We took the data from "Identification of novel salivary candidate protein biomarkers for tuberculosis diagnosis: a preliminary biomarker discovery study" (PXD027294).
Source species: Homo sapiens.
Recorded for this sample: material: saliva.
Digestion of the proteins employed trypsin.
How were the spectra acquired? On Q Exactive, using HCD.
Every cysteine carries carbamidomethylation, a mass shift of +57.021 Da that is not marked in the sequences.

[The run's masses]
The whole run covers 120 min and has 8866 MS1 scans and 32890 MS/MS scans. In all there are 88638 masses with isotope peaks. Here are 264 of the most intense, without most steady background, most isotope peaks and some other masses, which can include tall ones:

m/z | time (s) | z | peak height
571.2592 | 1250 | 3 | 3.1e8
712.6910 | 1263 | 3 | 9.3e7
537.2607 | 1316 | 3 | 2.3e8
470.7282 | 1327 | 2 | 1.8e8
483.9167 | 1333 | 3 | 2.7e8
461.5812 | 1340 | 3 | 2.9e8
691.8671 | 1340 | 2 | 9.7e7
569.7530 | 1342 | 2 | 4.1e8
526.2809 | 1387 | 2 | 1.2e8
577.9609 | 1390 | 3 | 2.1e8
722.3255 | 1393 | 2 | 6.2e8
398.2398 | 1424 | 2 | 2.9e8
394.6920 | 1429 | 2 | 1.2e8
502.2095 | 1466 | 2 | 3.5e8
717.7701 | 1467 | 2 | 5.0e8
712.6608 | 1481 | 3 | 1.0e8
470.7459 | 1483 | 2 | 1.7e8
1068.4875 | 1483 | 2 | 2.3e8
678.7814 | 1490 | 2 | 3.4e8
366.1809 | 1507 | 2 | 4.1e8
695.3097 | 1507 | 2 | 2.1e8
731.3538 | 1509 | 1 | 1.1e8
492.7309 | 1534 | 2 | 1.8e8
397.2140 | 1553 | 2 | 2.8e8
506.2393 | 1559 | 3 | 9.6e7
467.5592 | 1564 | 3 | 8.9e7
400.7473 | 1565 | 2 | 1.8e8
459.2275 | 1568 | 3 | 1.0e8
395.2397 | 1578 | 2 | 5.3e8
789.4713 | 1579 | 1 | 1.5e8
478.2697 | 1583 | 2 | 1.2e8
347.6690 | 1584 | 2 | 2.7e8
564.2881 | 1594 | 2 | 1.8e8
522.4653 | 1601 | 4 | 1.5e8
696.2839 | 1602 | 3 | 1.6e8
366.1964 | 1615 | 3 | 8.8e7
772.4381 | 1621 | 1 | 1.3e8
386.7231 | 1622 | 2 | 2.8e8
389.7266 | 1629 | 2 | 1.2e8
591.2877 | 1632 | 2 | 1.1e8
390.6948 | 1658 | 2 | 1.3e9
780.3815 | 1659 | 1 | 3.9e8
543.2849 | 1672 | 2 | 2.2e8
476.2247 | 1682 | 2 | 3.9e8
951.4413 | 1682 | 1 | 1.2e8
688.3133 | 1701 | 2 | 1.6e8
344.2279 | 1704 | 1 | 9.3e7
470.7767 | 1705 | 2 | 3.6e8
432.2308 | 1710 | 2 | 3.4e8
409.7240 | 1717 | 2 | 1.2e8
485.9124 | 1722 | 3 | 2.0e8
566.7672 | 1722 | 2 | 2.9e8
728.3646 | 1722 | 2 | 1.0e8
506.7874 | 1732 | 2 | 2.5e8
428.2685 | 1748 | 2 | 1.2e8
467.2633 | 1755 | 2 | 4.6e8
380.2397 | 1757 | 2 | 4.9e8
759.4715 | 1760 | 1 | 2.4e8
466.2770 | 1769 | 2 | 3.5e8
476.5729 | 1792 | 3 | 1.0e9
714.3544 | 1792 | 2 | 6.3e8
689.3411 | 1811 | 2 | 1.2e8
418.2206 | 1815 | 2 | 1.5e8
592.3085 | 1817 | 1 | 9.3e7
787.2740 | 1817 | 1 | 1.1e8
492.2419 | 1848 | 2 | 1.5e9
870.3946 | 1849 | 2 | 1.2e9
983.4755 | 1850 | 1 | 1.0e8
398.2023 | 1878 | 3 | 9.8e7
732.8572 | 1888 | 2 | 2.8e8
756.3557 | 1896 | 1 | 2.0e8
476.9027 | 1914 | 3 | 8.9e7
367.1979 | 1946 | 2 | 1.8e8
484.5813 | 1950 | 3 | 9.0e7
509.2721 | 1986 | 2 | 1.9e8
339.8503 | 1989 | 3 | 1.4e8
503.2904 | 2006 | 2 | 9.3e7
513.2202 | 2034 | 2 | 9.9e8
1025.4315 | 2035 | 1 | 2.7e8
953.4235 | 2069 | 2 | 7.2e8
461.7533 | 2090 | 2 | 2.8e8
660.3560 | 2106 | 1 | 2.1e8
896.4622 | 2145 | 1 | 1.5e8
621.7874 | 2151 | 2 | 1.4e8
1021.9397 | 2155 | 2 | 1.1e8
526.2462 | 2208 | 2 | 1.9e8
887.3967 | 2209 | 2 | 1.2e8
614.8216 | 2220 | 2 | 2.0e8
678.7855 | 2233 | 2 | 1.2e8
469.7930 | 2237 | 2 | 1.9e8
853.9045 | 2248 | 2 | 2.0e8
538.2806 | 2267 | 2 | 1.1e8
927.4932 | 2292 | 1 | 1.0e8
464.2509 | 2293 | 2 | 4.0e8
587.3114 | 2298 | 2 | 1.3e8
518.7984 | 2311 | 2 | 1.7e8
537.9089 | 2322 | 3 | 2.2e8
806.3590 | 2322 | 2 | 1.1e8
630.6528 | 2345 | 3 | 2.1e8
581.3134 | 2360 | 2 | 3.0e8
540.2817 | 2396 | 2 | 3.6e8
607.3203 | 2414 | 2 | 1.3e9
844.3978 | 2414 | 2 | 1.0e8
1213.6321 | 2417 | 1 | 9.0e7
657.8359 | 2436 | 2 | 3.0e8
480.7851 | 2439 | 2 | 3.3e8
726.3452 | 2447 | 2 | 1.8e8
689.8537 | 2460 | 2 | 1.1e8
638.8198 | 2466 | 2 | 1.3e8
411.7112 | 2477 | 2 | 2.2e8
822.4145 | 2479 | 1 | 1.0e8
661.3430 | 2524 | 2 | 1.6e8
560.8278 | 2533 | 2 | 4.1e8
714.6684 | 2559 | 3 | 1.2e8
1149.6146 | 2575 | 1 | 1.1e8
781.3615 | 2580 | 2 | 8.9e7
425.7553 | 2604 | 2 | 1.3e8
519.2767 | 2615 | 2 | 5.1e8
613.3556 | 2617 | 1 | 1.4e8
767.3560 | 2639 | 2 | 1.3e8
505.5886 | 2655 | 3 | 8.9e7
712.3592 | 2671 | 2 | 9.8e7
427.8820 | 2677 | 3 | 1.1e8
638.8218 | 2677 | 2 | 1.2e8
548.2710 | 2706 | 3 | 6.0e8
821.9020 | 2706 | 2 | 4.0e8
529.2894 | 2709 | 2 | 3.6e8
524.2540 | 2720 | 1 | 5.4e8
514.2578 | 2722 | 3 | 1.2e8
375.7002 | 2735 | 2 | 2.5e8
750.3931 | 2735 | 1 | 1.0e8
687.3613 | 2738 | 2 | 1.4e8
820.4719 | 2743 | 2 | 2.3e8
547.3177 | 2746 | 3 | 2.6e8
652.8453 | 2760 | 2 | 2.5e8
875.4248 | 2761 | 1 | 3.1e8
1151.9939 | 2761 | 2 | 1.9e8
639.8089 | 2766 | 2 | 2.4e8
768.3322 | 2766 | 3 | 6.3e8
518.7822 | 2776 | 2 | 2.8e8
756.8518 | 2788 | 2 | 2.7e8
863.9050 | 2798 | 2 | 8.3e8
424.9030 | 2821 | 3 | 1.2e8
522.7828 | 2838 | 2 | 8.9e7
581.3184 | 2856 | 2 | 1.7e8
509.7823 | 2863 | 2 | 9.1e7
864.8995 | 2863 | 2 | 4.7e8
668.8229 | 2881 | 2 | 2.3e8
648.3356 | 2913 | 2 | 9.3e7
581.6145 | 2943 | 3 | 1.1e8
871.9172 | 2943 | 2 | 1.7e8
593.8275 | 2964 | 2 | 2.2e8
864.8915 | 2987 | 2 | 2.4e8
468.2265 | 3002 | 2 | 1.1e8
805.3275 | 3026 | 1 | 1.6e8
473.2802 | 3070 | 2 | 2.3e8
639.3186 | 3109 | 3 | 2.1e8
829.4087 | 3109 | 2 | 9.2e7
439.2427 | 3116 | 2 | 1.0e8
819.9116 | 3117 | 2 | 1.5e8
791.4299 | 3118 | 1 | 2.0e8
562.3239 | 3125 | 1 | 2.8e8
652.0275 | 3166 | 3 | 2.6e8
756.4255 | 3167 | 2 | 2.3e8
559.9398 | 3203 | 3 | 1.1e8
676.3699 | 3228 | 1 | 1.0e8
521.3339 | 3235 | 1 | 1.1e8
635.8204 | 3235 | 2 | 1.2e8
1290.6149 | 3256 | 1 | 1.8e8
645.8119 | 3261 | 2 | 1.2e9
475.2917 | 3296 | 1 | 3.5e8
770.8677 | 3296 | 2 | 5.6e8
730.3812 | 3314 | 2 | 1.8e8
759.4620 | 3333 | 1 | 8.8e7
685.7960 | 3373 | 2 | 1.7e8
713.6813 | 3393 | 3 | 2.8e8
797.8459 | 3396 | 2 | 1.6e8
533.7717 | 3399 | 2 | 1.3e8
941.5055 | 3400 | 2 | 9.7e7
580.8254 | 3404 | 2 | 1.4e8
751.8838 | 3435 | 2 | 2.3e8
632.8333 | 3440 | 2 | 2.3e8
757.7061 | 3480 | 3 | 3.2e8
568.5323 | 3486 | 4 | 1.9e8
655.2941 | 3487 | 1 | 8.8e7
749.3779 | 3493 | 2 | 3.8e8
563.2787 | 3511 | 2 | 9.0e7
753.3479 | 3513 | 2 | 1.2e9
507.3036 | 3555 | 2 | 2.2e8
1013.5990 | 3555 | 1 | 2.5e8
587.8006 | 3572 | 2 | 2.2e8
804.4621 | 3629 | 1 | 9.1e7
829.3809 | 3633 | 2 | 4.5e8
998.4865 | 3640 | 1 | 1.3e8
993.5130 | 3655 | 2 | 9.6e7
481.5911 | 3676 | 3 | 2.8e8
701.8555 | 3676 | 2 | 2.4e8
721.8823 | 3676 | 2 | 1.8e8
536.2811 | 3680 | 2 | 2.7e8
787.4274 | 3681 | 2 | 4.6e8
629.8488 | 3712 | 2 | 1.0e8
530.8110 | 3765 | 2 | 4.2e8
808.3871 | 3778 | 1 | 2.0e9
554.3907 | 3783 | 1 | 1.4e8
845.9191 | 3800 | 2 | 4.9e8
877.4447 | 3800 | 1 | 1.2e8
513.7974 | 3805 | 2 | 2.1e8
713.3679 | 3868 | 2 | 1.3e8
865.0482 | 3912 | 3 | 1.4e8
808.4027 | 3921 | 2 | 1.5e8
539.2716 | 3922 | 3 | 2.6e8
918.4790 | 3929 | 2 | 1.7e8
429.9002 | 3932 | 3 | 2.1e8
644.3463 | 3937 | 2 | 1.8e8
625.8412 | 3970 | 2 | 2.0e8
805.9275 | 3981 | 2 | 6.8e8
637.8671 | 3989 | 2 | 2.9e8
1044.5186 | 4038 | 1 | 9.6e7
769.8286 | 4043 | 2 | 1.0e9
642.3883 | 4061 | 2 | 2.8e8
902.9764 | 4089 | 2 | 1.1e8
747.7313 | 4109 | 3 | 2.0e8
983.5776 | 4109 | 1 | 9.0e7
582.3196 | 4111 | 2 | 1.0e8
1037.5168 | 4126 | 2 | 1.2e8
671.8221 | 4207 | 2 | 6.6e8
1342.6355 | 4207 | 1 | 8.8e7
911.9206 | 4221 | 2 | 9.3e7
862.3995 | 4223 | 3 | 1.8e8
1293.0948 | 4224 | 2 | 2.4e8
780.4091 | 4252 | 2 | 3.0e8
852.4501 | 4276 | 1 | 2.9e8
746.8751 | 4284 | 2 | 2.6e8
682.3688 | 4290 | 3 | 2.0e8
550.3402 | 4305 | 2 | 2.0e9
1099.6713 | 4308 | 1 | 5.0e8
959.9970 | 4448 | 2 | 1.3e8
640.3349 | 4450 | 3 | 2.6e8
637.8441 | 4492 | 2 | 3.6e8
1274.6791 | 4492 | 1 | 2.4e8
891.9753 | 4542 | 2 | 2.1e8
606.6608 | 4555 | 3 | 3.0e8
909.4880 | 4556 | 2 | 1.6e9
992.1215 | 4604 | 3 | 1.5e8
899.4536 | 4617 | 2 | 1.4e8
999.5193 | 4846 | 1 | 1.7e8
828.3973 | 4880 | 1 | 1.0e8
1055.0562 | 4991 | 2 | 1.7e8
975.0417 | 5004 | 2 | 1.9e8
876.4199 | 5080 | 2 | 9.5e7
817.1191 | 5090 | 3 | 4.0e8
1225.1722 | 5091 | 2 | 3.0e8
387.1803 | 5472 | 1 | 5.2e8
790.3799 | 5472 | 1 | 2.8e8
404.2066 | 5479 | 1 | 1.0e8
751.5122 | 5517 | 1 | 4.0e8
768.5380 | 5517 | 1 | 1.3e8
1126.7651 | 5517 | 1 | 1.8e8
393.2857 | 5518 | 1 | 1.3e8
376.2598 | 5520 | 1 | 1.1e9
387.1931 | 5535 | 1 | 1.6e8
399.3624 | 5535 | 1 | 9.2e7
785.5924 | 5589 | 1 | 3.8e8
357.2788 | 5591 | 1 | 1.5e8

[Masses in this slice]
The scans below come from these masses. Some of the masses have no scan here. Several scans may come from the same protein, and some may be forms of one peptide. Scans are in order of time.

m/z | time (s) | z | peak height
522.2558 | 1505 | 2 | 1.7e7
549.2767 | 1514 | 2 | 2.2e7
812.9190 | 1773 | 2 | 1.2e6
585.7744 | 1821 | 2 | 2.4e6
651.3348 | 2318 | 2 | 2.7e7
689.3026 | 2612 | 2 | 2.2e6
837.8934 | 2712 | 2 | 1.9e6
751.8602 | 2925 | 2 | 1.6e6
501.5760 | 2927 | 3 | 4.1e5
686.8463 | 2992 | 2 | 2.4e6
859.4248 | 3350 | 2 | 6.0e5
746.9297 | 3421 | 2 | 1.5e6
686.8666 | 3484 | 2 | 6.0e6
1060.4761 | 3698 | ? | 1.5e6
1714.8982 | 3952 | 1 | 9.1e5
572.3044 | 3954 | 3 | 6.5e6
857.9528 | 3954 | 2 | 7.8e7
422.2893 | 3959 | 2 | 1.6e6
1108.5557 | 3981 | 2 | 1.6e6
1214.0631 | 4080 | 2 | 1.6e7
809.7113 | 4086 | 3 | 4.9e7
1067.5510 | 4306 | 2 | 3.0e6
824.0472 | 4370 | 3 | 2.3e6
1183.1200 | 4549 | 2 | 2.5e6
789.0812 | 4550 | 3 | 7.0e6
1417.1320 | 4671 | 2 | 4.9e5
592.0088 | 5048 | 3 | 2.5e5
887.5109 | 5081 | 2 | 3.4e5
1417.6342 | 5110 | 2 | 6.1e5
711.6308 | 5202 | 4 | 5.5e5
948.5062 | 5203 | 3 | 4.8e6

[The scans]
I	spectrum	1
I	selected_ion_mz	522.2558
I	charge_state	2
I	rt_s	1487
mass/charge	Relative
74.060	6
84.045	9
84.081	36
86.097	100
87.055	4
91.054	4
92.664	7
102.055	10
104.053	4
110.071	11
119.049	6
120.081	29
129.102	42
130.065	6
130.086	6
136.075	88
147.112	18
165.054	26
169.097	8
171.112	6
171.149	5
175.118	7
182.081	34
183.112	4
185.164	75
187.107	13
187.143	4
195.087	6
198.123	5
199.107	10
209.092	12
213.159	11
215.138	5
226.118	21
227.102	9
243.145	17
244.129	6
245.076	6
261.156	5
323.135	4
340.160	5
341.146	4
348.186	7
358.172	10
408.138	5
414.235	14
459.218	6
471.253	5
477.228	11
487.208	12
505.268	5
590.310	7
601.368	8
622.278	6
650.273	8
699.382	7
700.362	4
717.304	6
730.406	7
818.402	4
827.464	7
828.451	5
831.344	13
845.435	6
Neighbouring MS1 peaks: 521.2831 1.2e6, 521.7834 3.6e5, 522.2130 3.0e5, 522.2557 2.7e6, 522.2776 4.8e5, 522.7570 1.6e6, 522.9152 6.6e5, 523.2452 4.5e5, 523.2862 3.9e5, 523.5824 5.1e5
Candidate sequences:
* VINKDEYY 30%
* other 70%
Peak labels:
86.097  imm(L/I)
136.075  imm(Y)
185.164  a_2
84.081  imm(K-NH3)
182.081  y_1
831.344  y_6
213.159  b_2
102.055  imm(E)
358.172  internal NKD
84.045  imm(E-H2O)
717.304  y_5
408.138  internal DEY
471.253  internal INKD
87.055  imm(N)

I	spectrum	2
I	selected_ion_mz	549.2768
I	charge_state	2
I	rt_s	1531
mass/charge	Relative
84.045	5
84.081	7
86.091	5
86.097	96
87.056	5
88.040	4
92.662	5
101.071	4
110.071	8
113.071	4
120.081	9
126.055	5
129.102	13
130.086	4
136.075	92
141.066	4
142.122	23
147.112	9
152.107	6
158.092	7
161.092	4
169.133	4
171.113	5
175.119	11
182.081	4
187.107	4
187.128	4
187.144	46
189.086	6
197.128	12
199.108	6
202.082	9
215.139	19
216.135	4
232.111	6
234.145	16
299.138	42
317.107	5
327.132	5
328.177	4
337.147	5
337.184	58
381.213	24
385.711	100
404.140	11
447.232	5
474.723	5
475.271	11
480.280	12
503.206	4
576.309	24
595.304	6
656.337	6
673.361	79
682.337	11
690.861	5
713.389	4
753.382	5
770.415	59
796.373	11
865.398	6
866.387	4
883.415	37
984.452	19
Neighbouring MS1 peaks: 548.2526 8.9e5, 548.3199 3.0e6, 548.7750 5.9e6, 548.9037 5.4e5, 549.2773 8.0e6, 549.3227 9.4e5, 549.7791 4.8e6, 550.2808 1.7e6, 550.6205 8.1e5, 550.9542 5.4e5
Candidate sequences:
* ITSNSDVFSK 99%
Peak labels:
86.097  imm(L/I)
187.144  a_2
883.415  y_8
381.213  y_3
984.452  y_9
215.139  b_2
234.145  y_2
129.102  y_1-H2O
480.280  y_4
197.128  b_2-H2O
682.337  y_6
404.140  internal SNSD
796.373  y_7
147.112  y_1
120.081  imm(F)
84.081  imm(K-NH3)
865.398  y_8-H2O
595.304  y_5
87.056  imm(N)
317.107  internal NSD
130.086  y_1-NH3
866.387  y_8-NH3
88.040  imm(D)
216.135  y_2-H2O

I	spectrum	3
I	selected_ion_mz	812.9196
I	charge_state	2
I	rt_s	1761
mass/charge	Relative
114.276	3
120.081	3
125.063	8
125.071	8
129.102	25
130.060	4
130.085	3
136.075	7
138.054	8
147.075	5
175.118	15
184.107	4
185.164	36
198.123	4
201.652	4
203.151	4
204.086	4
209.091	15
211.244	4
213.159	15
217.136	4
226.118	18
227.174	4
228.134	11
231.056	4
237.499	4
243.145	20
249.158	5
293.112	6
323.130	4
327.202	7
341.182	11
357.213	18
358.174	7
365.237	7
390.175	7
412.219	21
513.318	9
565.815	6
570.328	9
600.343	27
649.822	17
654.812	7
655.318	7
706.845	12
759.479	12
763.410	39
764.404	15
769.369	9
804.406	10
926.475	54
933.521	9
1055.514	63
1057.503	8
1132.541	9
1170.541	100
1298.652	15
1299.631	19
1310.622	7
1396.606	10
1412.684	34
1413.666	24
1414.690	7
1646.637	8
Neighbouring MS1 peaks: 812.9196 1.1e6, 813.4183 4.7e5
Candidate sequences:
* VINKDEYYSRPLQ 99%
Peak labels:
1170.541  y_9
1055.514  y_8
926.475  y_7
763.410  y_6
185.164  a_2
1412.684  y_11
600.343  y_5
243.145  internal NK
357.213  y_3
649.822  y_10²⁺
213.159  b_2
1298.652  y_10
706.845  y_11²⁺
228.134  internal IN
341.182  b_6-H2O²⁺
804.406  prec-NH3²⁺
570.328  b_5
513.318  y_4
358.174  internal NKD
327.202  b_3
136.075  imm(Y)
293.112  internal EY
147.075  y_1

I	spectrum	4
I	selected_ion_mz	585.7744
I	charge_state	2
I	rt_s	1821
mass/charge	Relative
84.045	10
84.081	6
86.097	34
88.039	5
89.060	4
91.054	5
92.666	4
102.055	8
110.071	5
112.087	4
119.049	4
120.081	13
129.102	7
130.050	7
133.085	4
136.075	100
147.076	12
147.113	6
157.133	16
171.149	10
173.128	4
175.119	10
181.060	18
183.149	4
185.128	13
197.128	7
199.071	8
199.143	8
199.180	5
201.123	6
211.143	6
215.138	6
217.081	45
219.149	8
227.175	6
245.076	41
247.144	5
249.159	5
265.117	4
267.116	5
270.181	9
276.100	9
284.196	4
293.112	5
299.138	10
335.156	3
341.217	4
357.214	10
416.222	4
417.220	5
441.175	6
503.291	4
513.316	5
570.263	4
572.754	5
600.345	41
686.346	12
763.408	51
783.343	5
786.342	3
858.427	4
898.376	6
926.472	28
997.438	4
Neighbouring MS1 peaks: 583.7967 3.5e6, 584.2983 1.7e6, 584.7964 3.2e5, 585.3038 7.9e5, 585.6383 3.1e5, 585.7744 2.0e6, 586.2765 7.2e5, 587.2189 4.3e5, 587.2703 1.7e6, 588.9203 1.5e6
Compared with scan 3, this peptide measures about 454.29 Da lighter. Shared peaks include scan 3's y_1, y_3, y_4, y_5, y_6 and y_7.
Candidate sequences:
* DEYYSRPLQ 99%
Peak labels:
136.075  imm(Y)
763.408  y_6
217.081  a_2
245.076  b_2
600.345  y_5
86.097  imm(L/I)
926.472  y_7
147.076  y_1
357.214  y_3
84.045  imm(E-H2O)
102.055  imm(E)
130.050  y_1-NH3
211.143  internal PL
293.112  internal EY
88.039  a_1
513.316  y_4
265.117  internal EY-CO
183.149  internal PL-CO
112.087  imm(R-NH3)
570.263  internal YYSR

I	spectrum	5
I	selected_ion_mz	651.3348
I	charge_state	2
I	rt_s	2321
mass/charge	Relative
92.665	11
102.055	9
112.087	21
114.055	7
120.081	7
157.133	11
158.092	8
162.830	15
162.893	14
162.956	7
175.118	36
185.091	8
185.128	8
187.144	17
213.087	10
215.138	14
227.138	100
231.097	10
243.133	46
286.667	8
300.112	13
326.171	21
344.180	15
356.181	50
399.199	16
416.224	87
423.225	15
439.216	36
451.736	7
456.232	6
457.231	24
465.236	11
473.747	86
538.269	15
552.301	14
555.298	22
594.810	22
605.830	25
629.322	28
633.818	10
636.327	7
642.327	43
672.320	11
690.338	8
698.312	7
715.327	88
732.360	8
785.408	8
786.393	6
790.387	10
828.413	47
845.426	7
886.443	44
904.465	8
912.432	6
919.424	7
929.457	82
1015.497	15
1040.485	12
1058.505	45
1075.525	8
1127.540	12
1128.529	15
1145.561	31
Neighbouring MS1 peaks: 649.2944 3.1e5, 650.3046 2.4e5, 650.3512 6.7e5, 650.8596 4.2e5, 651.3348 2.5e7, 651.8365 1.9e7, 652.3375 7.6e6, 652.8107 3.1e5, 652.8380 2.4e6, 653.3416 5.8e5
Candidate sequences:
* [+42.0106]-ALETICRPSGR 99%
Peak labels:
227.138  b_2
715.327  y_6-NH3
416.224  y_4
473.747  y_8²⁺
929.457  y_8-NH3
356.181  b_3
828.413  y_7-NH3
243.133  internal LE
1058.505  y_9-NH3
886.443  b_7
642.327  prec-H2O²⁺
175.118  y_1
439.216  b_4-H2O
457.231  b_4
594.810  y_10²⁺
555.298  y_5-NH3
112.087  imm(R-NH3)
326.171  internal LET-H2O
187.144  internal TI-CO
399.199  y_4-NH3
344.180  internal LET
423.225  y_7²⁺
538.269  y_9²⁺
215.138  internal TI
552.301  b_5-H2O
1127.540  b_10
465.236  y_8-NH3²⁺
213.087  internal ET-H2O
231.097  internal ET
102.055  imm(E)
158.092  y_1-NH3
732.360  y_6
286.667  y_5²⁺
185.091  internal PS
1075.525  y_9
114.055  b_1

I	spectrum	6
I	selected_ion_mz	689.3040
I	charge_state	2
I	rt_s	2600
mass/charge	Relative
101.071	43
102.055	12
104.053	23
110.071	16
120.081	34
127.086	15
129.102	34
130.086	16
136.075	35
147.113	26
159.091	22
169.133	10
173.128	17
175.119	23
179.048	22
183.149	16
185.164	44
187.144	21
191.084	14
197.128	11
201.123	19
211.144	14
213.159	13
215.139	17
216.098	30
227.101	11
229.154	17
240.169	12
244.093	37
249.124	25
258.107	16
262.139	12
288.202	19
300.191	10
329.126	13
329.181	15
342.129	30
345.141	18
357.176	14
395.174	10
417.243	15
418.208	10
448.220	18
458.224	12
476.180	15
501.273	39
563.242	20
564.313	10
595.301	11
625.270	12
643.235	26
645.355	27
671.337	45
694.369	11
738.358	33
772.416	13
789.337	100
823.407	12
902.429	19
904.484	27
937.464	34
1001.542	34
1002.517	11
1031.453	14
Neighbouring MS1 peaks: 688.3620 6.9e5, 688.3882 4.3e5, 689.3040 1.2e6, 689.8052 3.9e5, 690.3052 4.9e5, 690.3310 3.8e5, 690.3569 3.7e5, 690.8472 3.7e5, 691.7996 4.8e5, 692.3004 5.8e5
Candidate sequences:
* MSQELPEDWDK 99%
Peak labels:
789.337  y_6
101.071  imm(Q)
129.102  y_1-H2O
342.129  internal PED
643.235  internal PEDWD
147.113  y_1
104.053  imm(M)
159.091  imm(W)
563.242  y_4
902.429  y_7
448.220  y_3
345.141  internal SQE
130.086  y_1-NH3
476.180  b_4
1031.453  y_8
191.084  a_2
329.126  b_3-H2O
262.139  y_2
102.055  imm(E)
458.224  internal SQEL
395.174  y_6²⁺

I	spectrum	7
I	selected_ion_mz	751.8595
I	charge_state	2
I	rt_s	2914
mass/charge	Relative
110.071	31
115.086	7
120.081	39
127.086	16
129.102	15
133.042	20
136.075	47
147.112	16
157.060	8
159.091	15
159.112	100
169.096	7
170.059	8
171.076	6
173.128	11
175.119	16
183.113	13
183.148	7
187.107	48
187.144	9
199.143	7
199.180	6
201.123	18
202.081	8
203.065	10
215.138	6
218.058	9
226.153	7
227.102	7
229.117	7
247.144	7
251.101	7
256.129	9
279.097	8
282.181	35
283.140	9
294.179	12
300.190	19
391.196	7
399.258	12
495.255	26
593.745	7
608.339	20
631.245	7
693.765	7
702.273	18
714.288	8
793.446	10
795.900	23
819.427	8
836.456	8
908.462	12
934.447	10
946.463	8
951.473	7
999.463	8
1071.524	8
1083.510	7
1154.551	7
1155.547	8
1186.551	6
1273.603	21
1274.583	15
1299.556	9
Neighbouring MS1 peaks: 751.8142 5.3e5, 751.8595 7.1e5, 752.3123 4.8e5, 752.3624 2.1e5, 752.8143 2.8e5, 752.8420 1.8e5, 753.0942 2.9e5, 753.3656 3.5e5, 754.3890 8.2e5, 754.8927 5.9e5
Candidate sequences:
* SVSDYDGK[+43.0058]LSNFK 90%
Peak labels:
159.112  a_2
187.107  b_2
136.075  imm(Y)
120.081  imm(F)
495.255  y_4
608.339  y_5
147.112  y_1
129.102  y_1-H2O
294.179  y_2
934.447  y_8-NH3
256.129  b_3-H2O
819.427  y_7-NH3
836.456  y_7
169.096  b_2-H2O
391.196  y_3-NH3
951.473  y_8

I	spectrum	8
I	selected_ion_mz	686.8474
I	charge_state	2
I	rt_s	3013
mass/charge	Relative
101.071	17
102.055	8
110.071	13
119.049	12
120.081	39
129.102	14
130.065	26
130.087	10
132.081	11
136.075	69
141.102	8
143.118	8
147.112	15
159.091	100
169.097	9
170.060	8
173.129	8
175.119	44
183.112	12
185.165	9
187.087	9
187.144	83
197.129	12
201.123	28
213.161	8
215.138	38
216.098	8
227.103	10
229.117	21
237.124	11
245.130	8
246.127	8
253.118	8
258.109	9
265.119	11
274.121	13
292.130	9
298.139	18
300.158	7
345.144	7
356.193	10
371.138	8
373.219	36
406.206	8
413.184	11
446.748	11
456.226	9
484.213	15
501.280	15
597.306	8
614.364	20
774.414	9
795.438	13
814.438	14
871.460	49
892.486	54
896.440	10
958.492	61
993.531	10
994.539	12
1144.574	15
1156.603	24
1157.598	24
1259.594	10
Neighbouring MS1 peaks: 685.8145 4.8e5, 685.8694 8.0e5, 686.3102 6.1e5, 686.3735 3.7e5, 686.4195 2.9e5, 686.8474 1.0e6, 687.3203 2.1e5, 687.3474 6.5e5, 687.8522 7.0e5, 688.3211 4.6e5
Candidate sequences:
* LDWSGEALQPTR 99%
Peak labels:
159.091  imm(W)
958.492  y_9
871.460  y_8
175.119  y_1
373.219  y_3
201.123  a_2
229.117  b_2
614.364  y_5
101.071  imm(Q)
1144.574  y_10
484.213  b_4-H2O
501.280  y_4
814.438  y_7
356.193  y_3-NH3
1259.594  y_11
258.109  internal GEA
102.055  imm(E)

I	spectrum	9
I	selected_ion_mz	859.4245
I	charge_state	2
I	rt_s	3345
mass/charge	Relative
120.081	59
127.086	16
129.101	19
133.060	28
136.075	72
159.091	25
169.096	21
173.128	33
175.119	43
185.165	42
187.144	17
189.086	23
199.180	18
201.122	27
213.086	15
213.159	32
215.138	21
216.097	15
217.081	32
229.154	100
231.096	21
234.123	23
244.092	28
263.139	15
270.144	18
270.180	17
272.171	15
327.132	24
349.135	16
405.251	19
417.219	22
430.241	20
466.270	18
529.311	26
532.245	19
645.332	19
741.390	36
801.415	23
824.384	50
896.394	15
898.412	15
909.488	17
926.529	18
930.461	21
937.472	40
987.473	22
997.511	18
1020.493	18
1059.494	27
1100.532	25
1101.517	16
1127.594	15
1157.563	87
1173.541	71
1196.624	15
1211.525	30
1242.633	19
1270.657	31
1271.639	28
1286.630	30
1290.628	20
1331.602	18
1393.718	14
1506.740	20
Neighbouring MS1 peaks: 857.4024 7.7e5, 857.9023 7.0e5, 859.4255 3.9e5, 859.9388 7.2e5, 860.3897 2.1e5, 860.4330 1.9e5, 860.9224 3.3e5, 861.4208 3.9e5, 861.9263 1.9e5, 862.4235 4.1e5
Candidate sequences:
* VGSHITGGDIYGIVSEN 85%
* other 15%
Peak labels:
1157.563  b_12
136.075  imm(Y)
824.384  b_9
937.472  b_10
1270.657  b_13
133.060  y_1
244.092  y_2-H2O
1100.532  b_11
129.101  a_2
270.180  internal GIV
349.135  y_3
216.097  internal TGG

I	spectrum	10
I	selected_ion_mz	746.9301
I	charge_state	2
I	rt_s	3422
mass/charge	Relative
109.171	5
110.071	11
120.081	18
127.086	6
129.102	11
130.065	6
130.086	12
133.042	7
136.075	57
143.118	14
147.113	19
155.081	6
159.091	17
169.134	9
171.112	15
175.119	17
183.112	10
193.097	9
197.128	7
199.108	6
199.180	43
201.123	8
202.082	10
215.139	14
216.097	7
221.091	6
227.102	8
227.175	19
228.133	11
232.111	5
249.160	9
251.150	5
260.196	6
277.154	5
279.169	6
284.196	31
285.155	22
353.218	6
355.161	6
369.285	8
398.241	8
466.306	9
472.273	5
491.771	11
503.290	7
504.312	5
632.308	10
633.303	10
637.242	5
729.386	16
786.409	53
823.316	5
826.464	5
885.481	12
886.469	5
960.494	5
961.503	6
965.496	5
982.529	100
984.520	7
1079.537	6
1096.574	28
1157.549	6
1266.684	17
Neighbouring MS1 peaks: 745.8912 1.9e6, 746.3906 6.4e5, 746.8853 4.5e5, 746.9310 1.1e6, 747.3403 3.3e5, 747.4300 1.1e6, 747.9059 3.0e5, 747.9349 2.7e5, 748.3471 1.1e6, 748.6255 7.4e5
Candidate sequences:
* LIGLNPVGPESQIR 99%
Peak labels:
982.529  y_9
786.409  y_7
199.180  a_2
284.196  b_3
1096.574  y_10
285.155  internal GLN
227.175  b_2
1266.684  y_12
175.119  y_1
729.386  y_6
171.112  internal IG
143.118  internal IG-CO
885.481  y_8
491.771  y_9²⁺
228.133  internal LN
169.134  internal PV-CO
227.102  internal PE
398.241  internal IGLN
197.128  internal PV
503.290  y_4
216.097  internal SQ
199.108  internal PE-CO
155.081  internal GP
127.086  internal GP-CO
1079.537  y_10-NH3
965.496  y_9-NH3

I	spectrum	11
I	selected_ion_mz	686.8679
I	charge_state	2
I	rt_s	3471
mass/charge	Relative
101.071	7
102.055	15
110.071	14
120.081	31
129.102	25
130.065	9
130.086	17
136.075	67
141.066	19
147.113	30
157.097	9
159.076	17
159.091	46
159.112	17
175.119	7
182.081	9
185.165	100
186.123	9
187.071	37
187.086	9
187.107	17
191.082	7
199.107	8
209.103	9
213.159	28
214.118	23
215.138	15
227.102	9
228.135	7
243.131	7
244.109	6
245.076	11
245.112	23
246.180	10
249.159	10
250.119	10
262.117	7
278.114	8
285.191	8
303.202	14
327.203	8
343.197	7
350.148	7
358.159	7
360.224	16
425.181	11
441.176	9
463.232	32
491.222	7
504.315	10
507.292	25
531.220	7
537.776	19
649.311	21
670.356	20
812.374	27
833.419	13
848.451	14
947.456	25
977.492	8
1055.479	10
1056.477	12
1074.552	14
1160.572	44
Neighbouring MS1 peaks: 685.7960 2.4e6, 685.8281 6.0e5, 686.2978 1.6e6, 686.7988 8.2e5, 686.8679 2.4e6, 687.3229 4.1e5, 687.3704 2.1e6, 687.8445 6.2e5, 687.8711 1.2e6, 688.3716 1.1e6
Candidate sequences:
* IVGGVNYYFNVK 99%
Peak labels:
185.165  a_2
136.075  imm(Y)
1160.572  y_10
120.081  imm(F)
147.113  y_1
213.159  b_2
947.456  y_7
129.102  y_1-H2O
507.292  y_4
214.118  internal VN
670.356  y_5
130.086  y_1-NH3
360.224  y_3
833.419  y_6
425.181  internal YFN
246.180  y_2
250.119  internal NY-CO
186.123  internal VN-CO
157.097  internal VG
441.176  internal NYY
278.114  internal NY
327.203  b_4
343.197  y_3-NH3
262.117  internal FN

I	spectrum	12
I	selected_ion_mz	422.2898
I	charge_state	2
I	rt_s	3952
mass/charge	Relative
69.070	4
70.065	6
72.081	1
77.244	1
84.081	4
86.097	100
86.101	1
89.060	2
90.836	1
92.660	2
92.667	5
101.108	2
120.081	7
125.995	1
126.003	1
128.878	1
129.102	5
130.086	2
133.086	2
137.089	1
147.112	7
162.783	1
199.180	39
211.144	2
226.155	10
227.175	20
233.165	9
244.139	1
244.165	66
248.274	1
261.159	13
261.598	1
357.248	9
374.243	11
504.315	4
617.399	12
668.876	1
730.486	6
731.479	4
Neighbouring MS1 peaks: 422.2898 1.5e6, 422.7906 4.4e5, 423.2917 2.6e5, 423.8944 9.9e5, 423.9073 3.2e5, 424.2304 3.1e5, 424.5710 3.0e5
Candidate sequences:
* ILLFLPK 99%
Peak labels:
86.097  imm(L/I)
244.165  y_2
199.180  a_2
227.175  b_2
261.159  internal LF
617.399  y_5
374.243  internal LLF
226.155  y_2-H2O
357.248  y_3
233.165  internal LF-CO
120.081  imm(F)
147.112  y_1
730.486  y_6
70.065  imm(P)
129.102  y_1-H2O
504.315  y_4
84.081  imm(K-NH3)
130.086  y_1-NH3
101.108  imm(K)
211.144  internal LP

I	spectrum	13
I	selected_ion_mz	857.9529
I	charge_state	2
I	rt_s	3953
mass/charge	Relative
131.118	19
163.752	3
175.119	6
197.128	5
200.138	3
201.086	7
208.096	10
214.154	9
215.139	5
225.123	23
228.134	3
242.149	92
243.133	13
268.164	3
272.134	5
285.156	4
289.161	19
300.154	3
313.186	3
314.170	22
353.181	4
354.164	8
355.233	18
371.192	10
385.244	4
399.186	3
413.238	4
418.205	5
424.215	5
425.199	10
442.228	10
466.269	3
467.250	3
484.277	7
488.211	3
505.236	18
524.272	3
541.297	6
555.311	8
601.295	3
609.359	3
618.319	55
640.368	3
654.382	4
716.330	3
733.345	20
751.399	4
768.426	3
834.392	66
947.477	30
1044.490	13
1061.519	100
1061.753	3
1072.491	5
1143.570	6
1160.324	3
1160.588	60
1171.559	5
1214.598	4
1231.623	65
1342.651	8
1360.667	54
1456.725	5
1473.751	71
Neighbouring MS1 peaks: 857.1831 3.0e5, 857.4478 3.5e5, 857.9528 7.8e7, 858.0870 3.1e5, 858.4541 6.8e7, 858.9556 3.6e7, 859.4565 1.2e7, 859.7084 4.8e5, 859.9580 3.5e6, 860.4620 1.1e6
Candidate sequences:
* LQLEAVNITDLSENR 99%
Peak labels:
1061.519  y_9
242.149  b_2
1473.751  y_13
834.392  y_7
1231.623  y_11
1160.588  y_10
618.319  y_5
1360.667  y_12
947.477  y_8
225.123  b_2-NH3
314.170  internal LEA
733.345  y_6
289.161  y_2
505.236  y_4
355.233  b_3
1044.490  y_9-NH3
243.133  internal LE
371.192  internal QLE
442.228  internal QLEA
214.154  a_2
555.311  b_5
1342.651  y_12-H2O
484.277  b_4
201.086  internal EA
175.119  y_1
1143.570  y_10-NH3
197.128  internal IT-H2O
418.205  y_3
215.139  internal IT
272.134  y_2-NH3
1456.725  y_13-NH3
1214.598  y_11-NH3
353.181  internal QLE-H2O
751.399  b_7-NH3
413.238  internal LEAV
285.156  internal AVN
654.382  b_6
768.426  b_7
300.154  internal EAV
467.250  b_4-NH3
200.138  internal NI-CO
488.211  y_4-NH3
228.134  internal NI
466.269  b_4-H2O
601.295  y_5-NH3

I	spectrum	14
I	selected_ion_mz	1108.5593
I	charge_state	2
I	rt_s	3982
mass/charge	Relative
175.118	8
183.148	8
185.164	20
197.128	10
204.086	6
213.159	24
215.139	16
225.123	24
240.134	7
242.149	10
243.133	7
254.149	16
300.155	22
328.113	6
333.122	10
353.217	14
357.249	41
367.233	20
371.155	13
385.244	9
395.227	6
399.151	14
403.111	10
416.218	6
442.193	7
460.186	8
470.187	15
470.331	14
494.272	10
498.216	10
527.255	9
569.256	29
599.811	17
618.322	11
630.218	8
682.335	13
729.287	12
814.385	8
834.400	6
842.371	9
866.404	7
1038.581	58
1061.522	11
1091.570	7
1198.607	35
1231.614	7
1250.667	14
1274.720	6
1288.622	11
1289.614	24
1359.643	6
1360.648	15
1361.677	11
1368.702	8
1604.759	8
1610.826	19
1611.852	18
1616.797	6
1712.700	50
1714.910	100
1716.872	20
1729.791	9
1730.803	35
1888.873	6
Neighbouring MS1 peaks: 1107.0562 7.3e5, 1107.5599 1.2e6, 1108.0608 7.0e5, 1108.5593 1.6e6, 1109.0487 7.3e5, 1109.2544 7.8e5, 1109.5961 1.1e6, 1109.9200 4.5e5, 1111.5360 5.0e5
Against scan 13, the neutral mass is about 501.21 Da heavier. Shared peaks include scan 13's y_1, y_5, y_7, y_9, y_11 and y_12.
Candidate sequences:
* DETRLQLEAVNITDLSENR 75%
* other 25%
Peak labels:
1714.910  y_15
1360.648  y_12
1061.522  y_9
618.322  y_5
175.118  y_1
1231.614  y_11
328.113  b_3-H2O
834.400  y_7

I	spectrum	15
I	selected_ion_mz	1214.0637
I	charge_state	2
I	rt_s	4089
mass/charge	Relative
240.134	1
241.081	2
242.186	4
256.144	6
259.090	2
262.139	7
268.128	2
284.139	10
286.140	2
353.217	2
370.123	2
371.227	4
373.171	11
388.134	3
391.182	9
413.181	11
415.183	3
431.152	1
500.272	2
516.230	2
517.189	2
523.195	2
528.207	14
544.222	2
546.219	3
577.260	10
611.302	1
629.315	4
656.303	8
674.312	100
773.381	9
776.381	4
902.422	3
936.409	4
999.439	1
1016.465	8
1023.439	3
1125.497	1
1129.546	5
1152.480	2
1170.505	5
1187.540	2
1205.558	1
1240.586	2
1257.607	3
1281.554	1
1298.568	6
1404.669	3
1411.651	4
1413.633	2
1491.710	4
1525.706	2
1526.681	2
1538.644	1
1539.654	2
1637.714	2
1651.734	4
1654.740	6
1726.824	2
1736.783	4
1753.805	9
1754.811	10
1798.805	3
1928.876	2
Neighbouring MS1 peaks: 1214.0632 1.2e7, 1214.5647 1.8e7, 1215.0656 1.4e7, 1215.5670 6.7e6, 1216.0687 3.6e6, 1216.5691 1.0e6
Candidate sequences:
* LKEEEFCSFQINEVPWEDK 99%
Peak labels:
674.312  y_5
528.207  internal PWED
413.181  internal PWE
373.171  y_3-H2O
577.260  y_4
1754.811  b_14 M+1
284.139  internal PW
773.381  y_6
391.182  y_3
1753.805  b_14
1016.465  y_8
656.303  y_5-H2O
262.139  y_2
256.144  internal PW-CO
1298.568  b_10
1654.740  b_13
1170.505  b_9
1129.546  y_9
1411.651  b_11
1651.734  y_13
371.227  b_3
776.381  b_6
1491.710  y_12
242.186  b_2
936.409  b_7
629.315  b_5
1736.783  b_14-NH3
1798.805  y_14
388.134  internal EEE
1023.439  b_8
1404.669  y_11
902.422  y_7
1257.607  y_10
523.195  internal CSFQ
259.090  internal EE
500.272  b_4
516.230  internal KEEE
1240.586  y_10-NH3
370.123  internal EEE-H2O
241.081  internal EE-H2O
1637.714  b_13-NH3
353.217  b_3-H2O
1525.706  b_12
999.439  y_8-NH3
611.302  b_5-H2O
431.152  internal WED

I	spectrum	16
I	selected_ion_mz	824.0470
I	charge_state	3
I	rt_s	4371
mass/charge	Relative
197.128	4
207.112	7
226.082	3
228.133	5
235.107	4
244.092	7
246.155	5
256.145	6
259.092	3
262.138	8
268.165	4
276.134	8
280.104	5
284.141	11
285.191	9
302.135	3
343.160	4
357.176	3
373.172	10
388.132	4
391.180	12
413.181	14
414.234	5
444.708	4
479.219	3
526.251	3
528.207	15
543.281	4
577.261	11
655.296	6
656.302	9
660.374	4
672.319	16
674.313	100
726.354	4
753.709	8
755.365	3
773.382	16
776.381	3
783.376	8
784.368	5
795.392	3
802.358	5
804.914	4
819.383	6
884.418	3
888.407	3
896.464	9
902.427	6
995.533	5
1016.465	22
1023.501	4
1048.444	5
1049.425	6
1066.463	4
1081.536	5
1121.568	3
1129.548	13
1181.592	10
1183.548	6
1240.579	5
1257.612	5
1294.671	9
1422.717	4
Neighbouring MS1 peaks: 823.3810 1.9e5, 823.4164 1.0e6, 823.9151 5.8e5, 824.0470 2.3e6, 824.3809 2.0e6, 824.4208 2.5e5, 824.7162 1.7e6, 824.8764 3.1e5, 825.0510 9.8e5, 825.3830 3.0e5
Against scan 15, the neutral mass is about 43.01 Da heavier. Recurring here: scan 15's y_3, y_4, y_5, y_6, y_7, y_8, y_9 and y_10. Shifted by that mass: scan 15's b_2 to 285.191, b_3 to 414.234, b_4 to 543.281, b_5 to 672.319, b_6 to 819.383.
Candidate sequences:
* LK[+43.0058]EEEFCSFQINEVPWEDK 80%
* [+43.0058]-LKEEEFCSFQINEVPWEDK 10%
Localization is not certain.
Peak labels, assuming the first:
674.313  y_5
1016.465  y_8
672.319  b_5
773.382  y_6
528.207  internal PWED
413.181  internal PWE
1129.548  y_9
391.180  y_3
284.141  internal PW
577.261  y_4
373.172  y_3-H2O
656.302  y_5-H2O
285.191  b_2
262.138  y_2
276.134  internal FQ
207.112  internal SF-CO
244.092  internal NE
819.383  b_6
256.145  internal PW-CO
902.427  y_7
655.296  b_5-NH3
1049.425  b_8-NH3
1048.444  b_8-H2O
802.358  b_6-NH3
1240.579  y_10-NH3
414.234  b_3
228.133  internal IN
1257.612  y_10
197.128  internal VP
543.281  b_4
1066.463  b_8
388.132  internal EEE
343.160  internal NEV
268.165  b_2-NH3
235.107  internal SF
357.176  internal INE
755.365  y_6-H2O
526.251  b_4-NH3
226.082  internal NE-H2O
884.418  y_7-H2O
259.092  internal EE

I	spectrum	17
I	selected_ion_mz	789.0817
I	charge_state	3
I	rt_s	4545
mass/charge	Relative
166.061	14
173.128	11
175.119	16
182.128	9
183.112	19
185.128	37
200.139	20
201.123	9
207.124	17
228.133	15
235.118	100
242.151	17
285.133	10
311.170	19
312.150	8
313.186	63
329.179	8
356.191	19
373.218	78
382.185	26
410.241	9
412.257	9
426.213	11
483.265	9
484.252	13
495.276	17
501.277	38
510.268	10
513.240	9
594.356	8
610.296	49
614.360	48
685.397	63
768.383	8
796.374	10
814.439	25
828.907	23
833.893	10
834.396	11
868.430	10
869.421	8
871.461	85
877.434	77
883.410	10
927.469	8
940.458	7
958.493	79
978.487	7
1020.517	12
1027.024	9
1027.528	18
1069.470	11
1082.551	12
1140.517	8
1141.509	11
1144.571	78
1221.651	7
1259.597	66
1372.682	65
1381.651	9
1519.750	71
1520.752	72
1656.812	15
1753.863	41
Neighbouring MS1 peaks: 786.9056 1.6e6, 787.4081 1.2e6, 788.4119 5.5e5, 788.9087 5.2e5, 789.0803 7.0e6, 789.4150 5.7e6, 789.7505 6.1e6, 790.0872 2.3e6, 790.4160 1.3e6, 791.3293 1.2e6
Relative to scan 8, this peptide measures about 992.54 Da heavier. Shared peaks include scan 8's y_3, y_4, y_5, y_7, y_8, y_9, y_10 and y_11. Shifted by that mass: scan 8's b_2 to 1221.651 (b_11 here).
Candidate sequences:
* ALQVTVPHFLDWSGEALQPTR 99%
Peak labels:
235.118  internal PH
871.461  y_8
958.493  y_9
373.218  y_3
1144.571  y_10
877.434  y_15²⁺
1520.752  y_13 M+1
1519.750  y_13
1259.597  y_11
1372.682  y_12
685.397  y_6
313.186  b_3
610.296  internal PHFLD
614.360  y_5
1753.863  y_15
501.277  y_4
185.128  b_2
382.185  internal PHF
814.439  y_7
828.907  y_14²⁺
200.139  internal QV-CO
311.170  internal QVT-H2O
183.112  internal VT-H2O
356.191  y_3-NH3
1027.528  y_18²⁺ M+1
242.151  internal LQ
207.124  internal PH-CO
175.119  y_1
228.133  internal QV
1656.812  y_14
484.252  y_4-NH3
1082.551  y_19-NH3²⁺
173.128  internal VT-CO
285.133  internal HF
868.430  y_15-H2O²⁺
796.374  internal PHFLDW
201.123  internal VT
410.241  internal ALQP
1027.024  y_18²⁺
483.265  y_4-H2O
412.257  b_4
329.179  internal QVT
594.356  b_6-H2O
1221.651  b_11

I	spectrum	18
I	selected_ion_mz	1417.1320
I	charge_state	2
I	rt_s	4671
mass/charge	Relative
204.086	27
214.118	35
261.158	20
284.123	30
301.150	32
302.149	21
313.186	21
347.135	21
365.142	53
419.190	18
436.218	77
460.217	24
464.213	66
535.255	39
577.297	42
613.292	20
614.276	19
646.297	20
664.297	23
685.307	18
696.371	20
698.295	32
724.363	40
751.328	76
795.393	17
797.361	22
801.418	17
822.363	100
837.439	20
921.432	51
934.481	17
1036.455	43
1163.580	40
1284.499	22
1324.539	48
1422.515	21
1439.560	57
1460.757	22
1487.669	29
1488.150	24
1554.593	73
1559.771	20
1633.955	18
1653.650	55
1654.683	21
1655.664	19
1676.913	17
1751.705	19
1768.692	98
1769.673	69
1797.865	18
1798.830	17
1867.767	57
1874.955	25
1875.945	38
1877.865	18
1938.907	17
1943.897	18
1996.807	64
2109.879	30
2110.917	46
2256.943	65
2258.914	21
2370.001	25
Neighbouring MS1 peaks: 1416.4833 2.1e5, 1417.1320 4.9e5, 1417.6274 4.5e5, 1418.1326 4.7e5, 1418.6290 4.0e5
Candidate sequences:
* YSNVIFLEVDVDDCQDVASECEVK 99%
Peak labels:
822.363  y_7
1768.692  y_15
436.218  a_4
751.328  y_6
1554.593  y_13
464.213  b_4
2256.943  y_19
1996.807  y_17
1867.767  y_16
1439.560  y_12
1653.650  y_14
365.142  b_3
921.432  y_8
1324.539  y_11
1036.455  y_9
577.297  b_5
1163.580  b_10-NH3
724.363  b_6
535.255  y_4
214.118  internal NV
301.150  internal SNV
2109.879  y_18
2370.001  y_20
664.297  y_5
347.135  b_3-H2O
261.158  internal IF
837.439  b_7
696.371  a_6
646.297  y_5-H2O

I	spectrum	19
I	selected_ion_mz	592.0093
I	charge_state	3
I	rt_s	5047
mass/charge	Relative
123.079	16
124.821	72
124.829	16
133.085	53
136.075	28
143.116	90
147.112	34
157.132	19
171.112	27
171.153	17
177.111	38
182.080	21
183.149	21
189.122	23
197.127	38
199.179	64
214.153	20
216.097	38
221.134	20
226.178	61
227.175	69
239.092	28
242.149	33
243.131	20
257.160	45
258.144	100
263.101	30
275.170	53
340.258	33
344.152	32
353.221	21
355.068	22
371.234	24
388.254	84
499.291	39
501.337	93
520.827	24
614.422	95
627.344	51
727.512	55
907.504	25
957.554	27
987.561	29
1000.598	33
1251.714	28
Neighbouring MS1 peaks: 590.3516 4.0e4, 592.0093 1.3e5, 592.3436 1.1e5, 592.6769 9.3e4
Candidate sequences:
* GLSQQLFDSALLLLQK 99%
Peak labels:
258.144  b_3
614.422  y_5
501.337  y_4
143.116  a_2
388.254  y_3
227.175  internal LL
199.179  internal LL-CO
727.512  y_6
275.170  y_2
627.344  b_6
257.160  y_2-H2O
216.097  internal SQ
147.112  y_1
340.258  internal LLL
242.149  internal QL
1000.598  y_9
263.101  internal FD
171.112  b_2
214.153  internal QL-CO

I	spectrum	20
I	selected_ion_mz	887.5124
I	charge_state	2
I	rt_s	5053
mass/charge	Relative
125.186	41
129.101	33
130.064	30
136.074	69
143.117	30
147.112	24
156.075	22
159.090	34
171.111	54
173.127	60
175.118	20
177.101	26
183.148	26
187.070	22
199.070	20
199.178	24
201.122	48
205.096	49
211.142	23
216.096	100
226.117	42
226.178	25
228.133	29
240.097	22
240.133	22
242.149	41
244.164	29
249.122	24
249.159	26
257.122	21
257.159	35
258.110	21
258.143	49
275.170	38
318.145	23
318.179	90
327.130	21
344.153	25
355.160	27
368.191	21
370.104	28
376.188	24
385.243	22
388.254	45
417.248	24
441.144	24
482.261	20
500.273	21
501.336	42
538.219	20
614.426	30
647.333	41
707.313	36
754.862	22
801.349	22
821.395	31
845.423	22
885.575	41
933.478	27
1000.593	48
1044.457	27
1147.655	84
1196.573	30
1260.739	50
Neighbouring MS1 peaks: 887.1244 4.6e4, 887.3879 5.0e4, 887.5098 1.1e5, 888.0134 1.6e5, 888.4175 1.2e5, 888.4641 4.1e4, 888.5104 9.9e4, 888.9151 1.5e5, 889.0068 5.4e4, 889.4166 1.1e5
Same neutral mass as scan 19, in a different charge state and at about the same time. The peaks in common include that scan's b_2, b_3, y_1, y_2, y_3, y_4, y_5 and y_9.
Candidate sequences:
* GLSQQLFDSALLLLQK 99%
Peak labels:
1147.655  y_10
171.111  b_2
1260.739  y_11
258.143  b_3
1000.593  y_9
388.254  y_3
501.336  y_4
885.575  y_8
275.170  y_2
257.159  y_2-H2O
129.101  y_1-H2O
614.426  y_5
143.117  a_2
344.153  internal SQQ
147.112  y_1
240.133  b_3-H2O
385.243  internal SALL
368.191  b_4-H2O

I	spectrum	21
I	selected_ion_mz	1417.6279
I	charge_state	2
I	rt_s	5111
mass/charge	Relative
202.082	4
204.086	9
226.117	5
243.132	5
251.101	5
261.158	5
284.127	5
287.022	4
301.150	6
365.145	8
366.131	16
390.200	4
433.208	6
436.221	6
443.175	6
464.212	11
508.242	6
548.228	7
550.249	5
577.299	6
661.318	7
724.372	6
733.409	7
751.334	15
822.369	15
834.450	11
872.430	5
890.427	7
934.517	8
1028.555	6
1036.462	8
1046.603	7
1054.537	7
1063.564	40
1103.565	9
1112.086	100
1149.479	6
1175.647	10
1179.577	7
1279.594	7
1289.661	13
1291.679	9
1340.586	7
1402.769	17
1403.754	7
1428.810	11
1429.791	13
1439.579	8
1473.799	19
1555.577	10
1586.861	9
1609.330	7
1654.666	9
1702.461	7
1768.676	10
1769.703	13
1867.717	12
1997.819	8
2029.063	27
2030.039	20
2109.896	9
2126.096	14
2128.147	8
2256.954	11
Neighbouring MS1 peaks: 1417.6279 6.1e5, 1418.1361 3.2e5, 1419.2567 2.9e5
Candidate sequences:
* YSNVIFLEVDVDDCQ[+0.9840]DVASECEVK 45%
* YSNVIFLEVDVDDCQDVASECEVK via the M+1 peak 30%
* other 25%
The extra dalton could be deamidation or an isotope peak.
Peak labels, assuming the first:
751.334  y_6
822.369  y_7
1769.703  y_15
464.212  b_4
1555.577  y_13
1654.666  y_14
365.145  b_3
1997.819  y_17
1036.462  y_9
436.221  a_4
724.372  b_6
577.299  b_5
251.101  b_2

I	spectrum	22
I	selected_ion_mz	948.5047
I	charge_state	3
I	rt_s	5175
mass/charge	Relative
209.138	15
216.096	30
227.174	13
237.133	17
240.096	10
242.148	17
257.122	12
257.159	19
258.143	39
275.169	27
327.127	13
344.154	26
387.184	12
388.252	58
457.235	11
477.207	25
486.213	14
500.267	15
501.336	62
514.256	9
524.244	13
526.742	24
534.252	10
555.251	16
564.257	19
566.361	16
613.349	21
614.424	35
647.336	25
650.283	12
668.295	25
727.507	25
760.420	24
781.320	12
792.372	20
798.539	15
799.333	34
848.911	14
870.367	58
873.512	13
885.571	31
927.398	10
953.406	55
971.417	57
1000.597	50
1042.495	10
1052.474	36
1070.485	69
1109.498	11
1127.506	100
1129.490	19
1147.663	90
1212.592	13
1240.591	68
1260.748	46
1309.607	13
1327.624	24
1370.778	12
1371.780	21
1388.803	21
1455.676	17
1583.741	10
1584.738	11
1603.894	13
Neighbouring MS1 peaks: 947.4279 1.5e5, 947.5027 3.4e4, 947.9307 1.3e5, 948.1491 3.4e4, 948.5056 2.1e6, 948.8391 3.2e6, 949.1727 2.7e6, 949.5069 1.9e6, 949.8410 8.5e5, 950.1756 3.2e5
Compared with scan 20, the neutral mass is about 1069.48 Da heavier. Shared peaks include that scan's y_2, y_3, y_4, y_5, y_8, y_9, y_10 and y_11. Moved by the same mass: scan 20's b_2 to 1240.591 (b_13 here), b_3 to 1327.624 (b_14 here).
Candidate sequences:
* HVGTEGSMATVGLSQQLFDSALLLLQK 99%
Peak labels:
1127.506  b_12
1147.663  y_10
1070.485  b_11
1240.591  b_13
501.336  y_4
388.252  y_3
870.367  b_9
971.417  b_10
953.406  b_10-H2O
1000.597  y_9
1260.748  y_11
258.143  y_2-NH3
1052.474  b_11-H2O
614.424  y_5
799.333  b_8
885.571  y_8
216.096  internal SQ
275.169  y_2
344.154  internal SQQ
727.507  y_6
668.295  b_7
477.207  b_10-H2O²⁺
526.742  b_11-H2O²⁺
1327.624  b_14
1371.780  y_12-NH3
1388.803  y_12
792.372  b_16²⁺
564.257  b_12²⁺
257.159  y_2-H2O
237.133  b_2
242.148  internal QL
1455.676  b_15
555.251  b_12-H2O²⁺
209.138  a_2
798.539  y_7
486.213  b_10²⁺
848.911  b_17²⁺
1603.894  y_14
227.174  internal LL
1309.607  b_14-H2O
1212.592  a_13
524.244  b_5
781.320  b_8-H2O
387.184  internal VGTE
650.283  b_7-H2O
257.122  internal QQ
457.235  internal LSQQ
1584.738  b_16 M+1
1109.498  b_12-H2O
1583.741  b_16
1042.495  a_11

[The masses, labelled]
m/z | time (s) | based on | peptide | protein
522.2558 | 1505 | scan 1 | VINKDEYY (only a guess) | CST5, if the peptide is right
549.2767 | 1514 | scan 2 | ITSNSDVFSK | P4HB
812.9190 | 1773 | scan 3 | VINKDEYYSRPLQ | CST5
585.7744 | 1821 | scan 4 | DEYYSRPLQ | CST5
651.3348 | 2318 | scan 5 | [+42.0106]-ALETICRPSGR | a variant or close relative of IL1RN
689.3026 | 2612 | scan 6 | MSQELPEDWDK | P4HB
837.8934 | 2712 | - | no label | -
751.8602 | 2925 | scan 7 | SVSDYDGK[+43.0058]LSNFK | P4HB
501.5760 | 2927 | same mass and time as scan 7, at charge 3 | SVSDYDGK[+43.0058]LSNFK | P4HB
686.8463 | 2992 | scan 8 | LDWSGEALQPTR | BPIFB2
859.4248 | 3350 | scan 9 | VGSHITGGDIYGIVSEN | ATP6V1A
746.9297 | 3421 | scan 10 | LIGLNPVGPESQIR | BPIFB2
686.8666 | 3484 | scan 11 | IVGGVNYYFNVK | CST5
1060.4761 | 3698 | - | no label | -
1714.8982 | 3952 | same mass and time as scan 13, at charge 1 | LQLEAVNITDLSENR | IL1RN
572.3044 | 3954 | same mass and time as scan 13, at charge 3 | LQLEAVNITDLSENR | IL1RN
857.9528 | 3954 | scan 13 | LQLEAVNITDLSENR | IL1RN
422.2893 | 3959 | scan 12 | ILLFLPK | P4HB
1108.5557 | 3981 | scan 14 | DETRLQLEAVNITDLSENR (uncertain) | IL1RN, if the peptide is right
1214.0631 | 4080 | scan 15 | LKEEEFCSFQINEVPWEDK | CST5
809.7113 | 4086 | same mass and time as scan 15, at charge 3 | LKEEEFCSFQINEVPWEDK | CST5
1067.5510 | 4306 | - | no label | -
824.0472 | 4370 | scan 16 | LK[+43.0058]EEEFCSFQINEVPWEDK (site uncertain) | CST5
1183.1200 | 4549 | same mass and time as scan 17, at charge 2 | ALQVTVPHFLDWSGEALQPTR | BPIFB2
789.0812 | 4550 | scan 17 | ALQVTVPHFLDWSGEALQPTR | BPIFB2
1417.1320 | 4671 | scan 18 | YSNVIFLEVDVDDCQDVASECEVK | TXN
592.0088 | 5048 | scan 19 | GLSQQLFDSALLLLQK | BPIFB2
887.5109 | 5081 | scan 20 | GLSQQLFDSALLLLQK | BPIFB2
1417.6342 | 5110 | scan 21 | YSNVIFLEVDVDDCQ[+0.9840]DVASECEVK (only a guess) | TXN, if the peptide is right
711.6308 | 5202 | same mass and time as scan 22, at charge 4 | HVGTEGSMATVGLSQQLFDSALLLLQK | BPIFB2
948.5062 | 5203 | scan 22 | HVGTEGSMATVGLSQQLFDSALLLLQK | BPIFB2

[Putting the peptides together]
- Scans 2, 6, 7 and 12: 4 peptides of Protein disulfide-isomerase (P4HB, P07237). These scans cover residues 186-195, 257-276 and 356-366 of its 508 residues.
- Scans 3, 4, 11, 15 and 16: 4 peptides of Cystatin-D (CST5, P28325). These scans cover residues 58-70, 78-89 and 113-131 of its 142 residues. Scan 1 may belong here too.
- Scans 5 and 13: 2 peptides of Interleukin-1 receptor antagonist protein (IL1RN, P18510) or of its close relatives. Scan 14 may belong here too.
- Scans 8, 10, 17, 19, 20 and 22: 5 peptides of BPI fold-containing family B member 2 (BPIFB2, Q8N4F0). These scans cover residues 48-68, 191-204 and 247-273 of its 458 residues.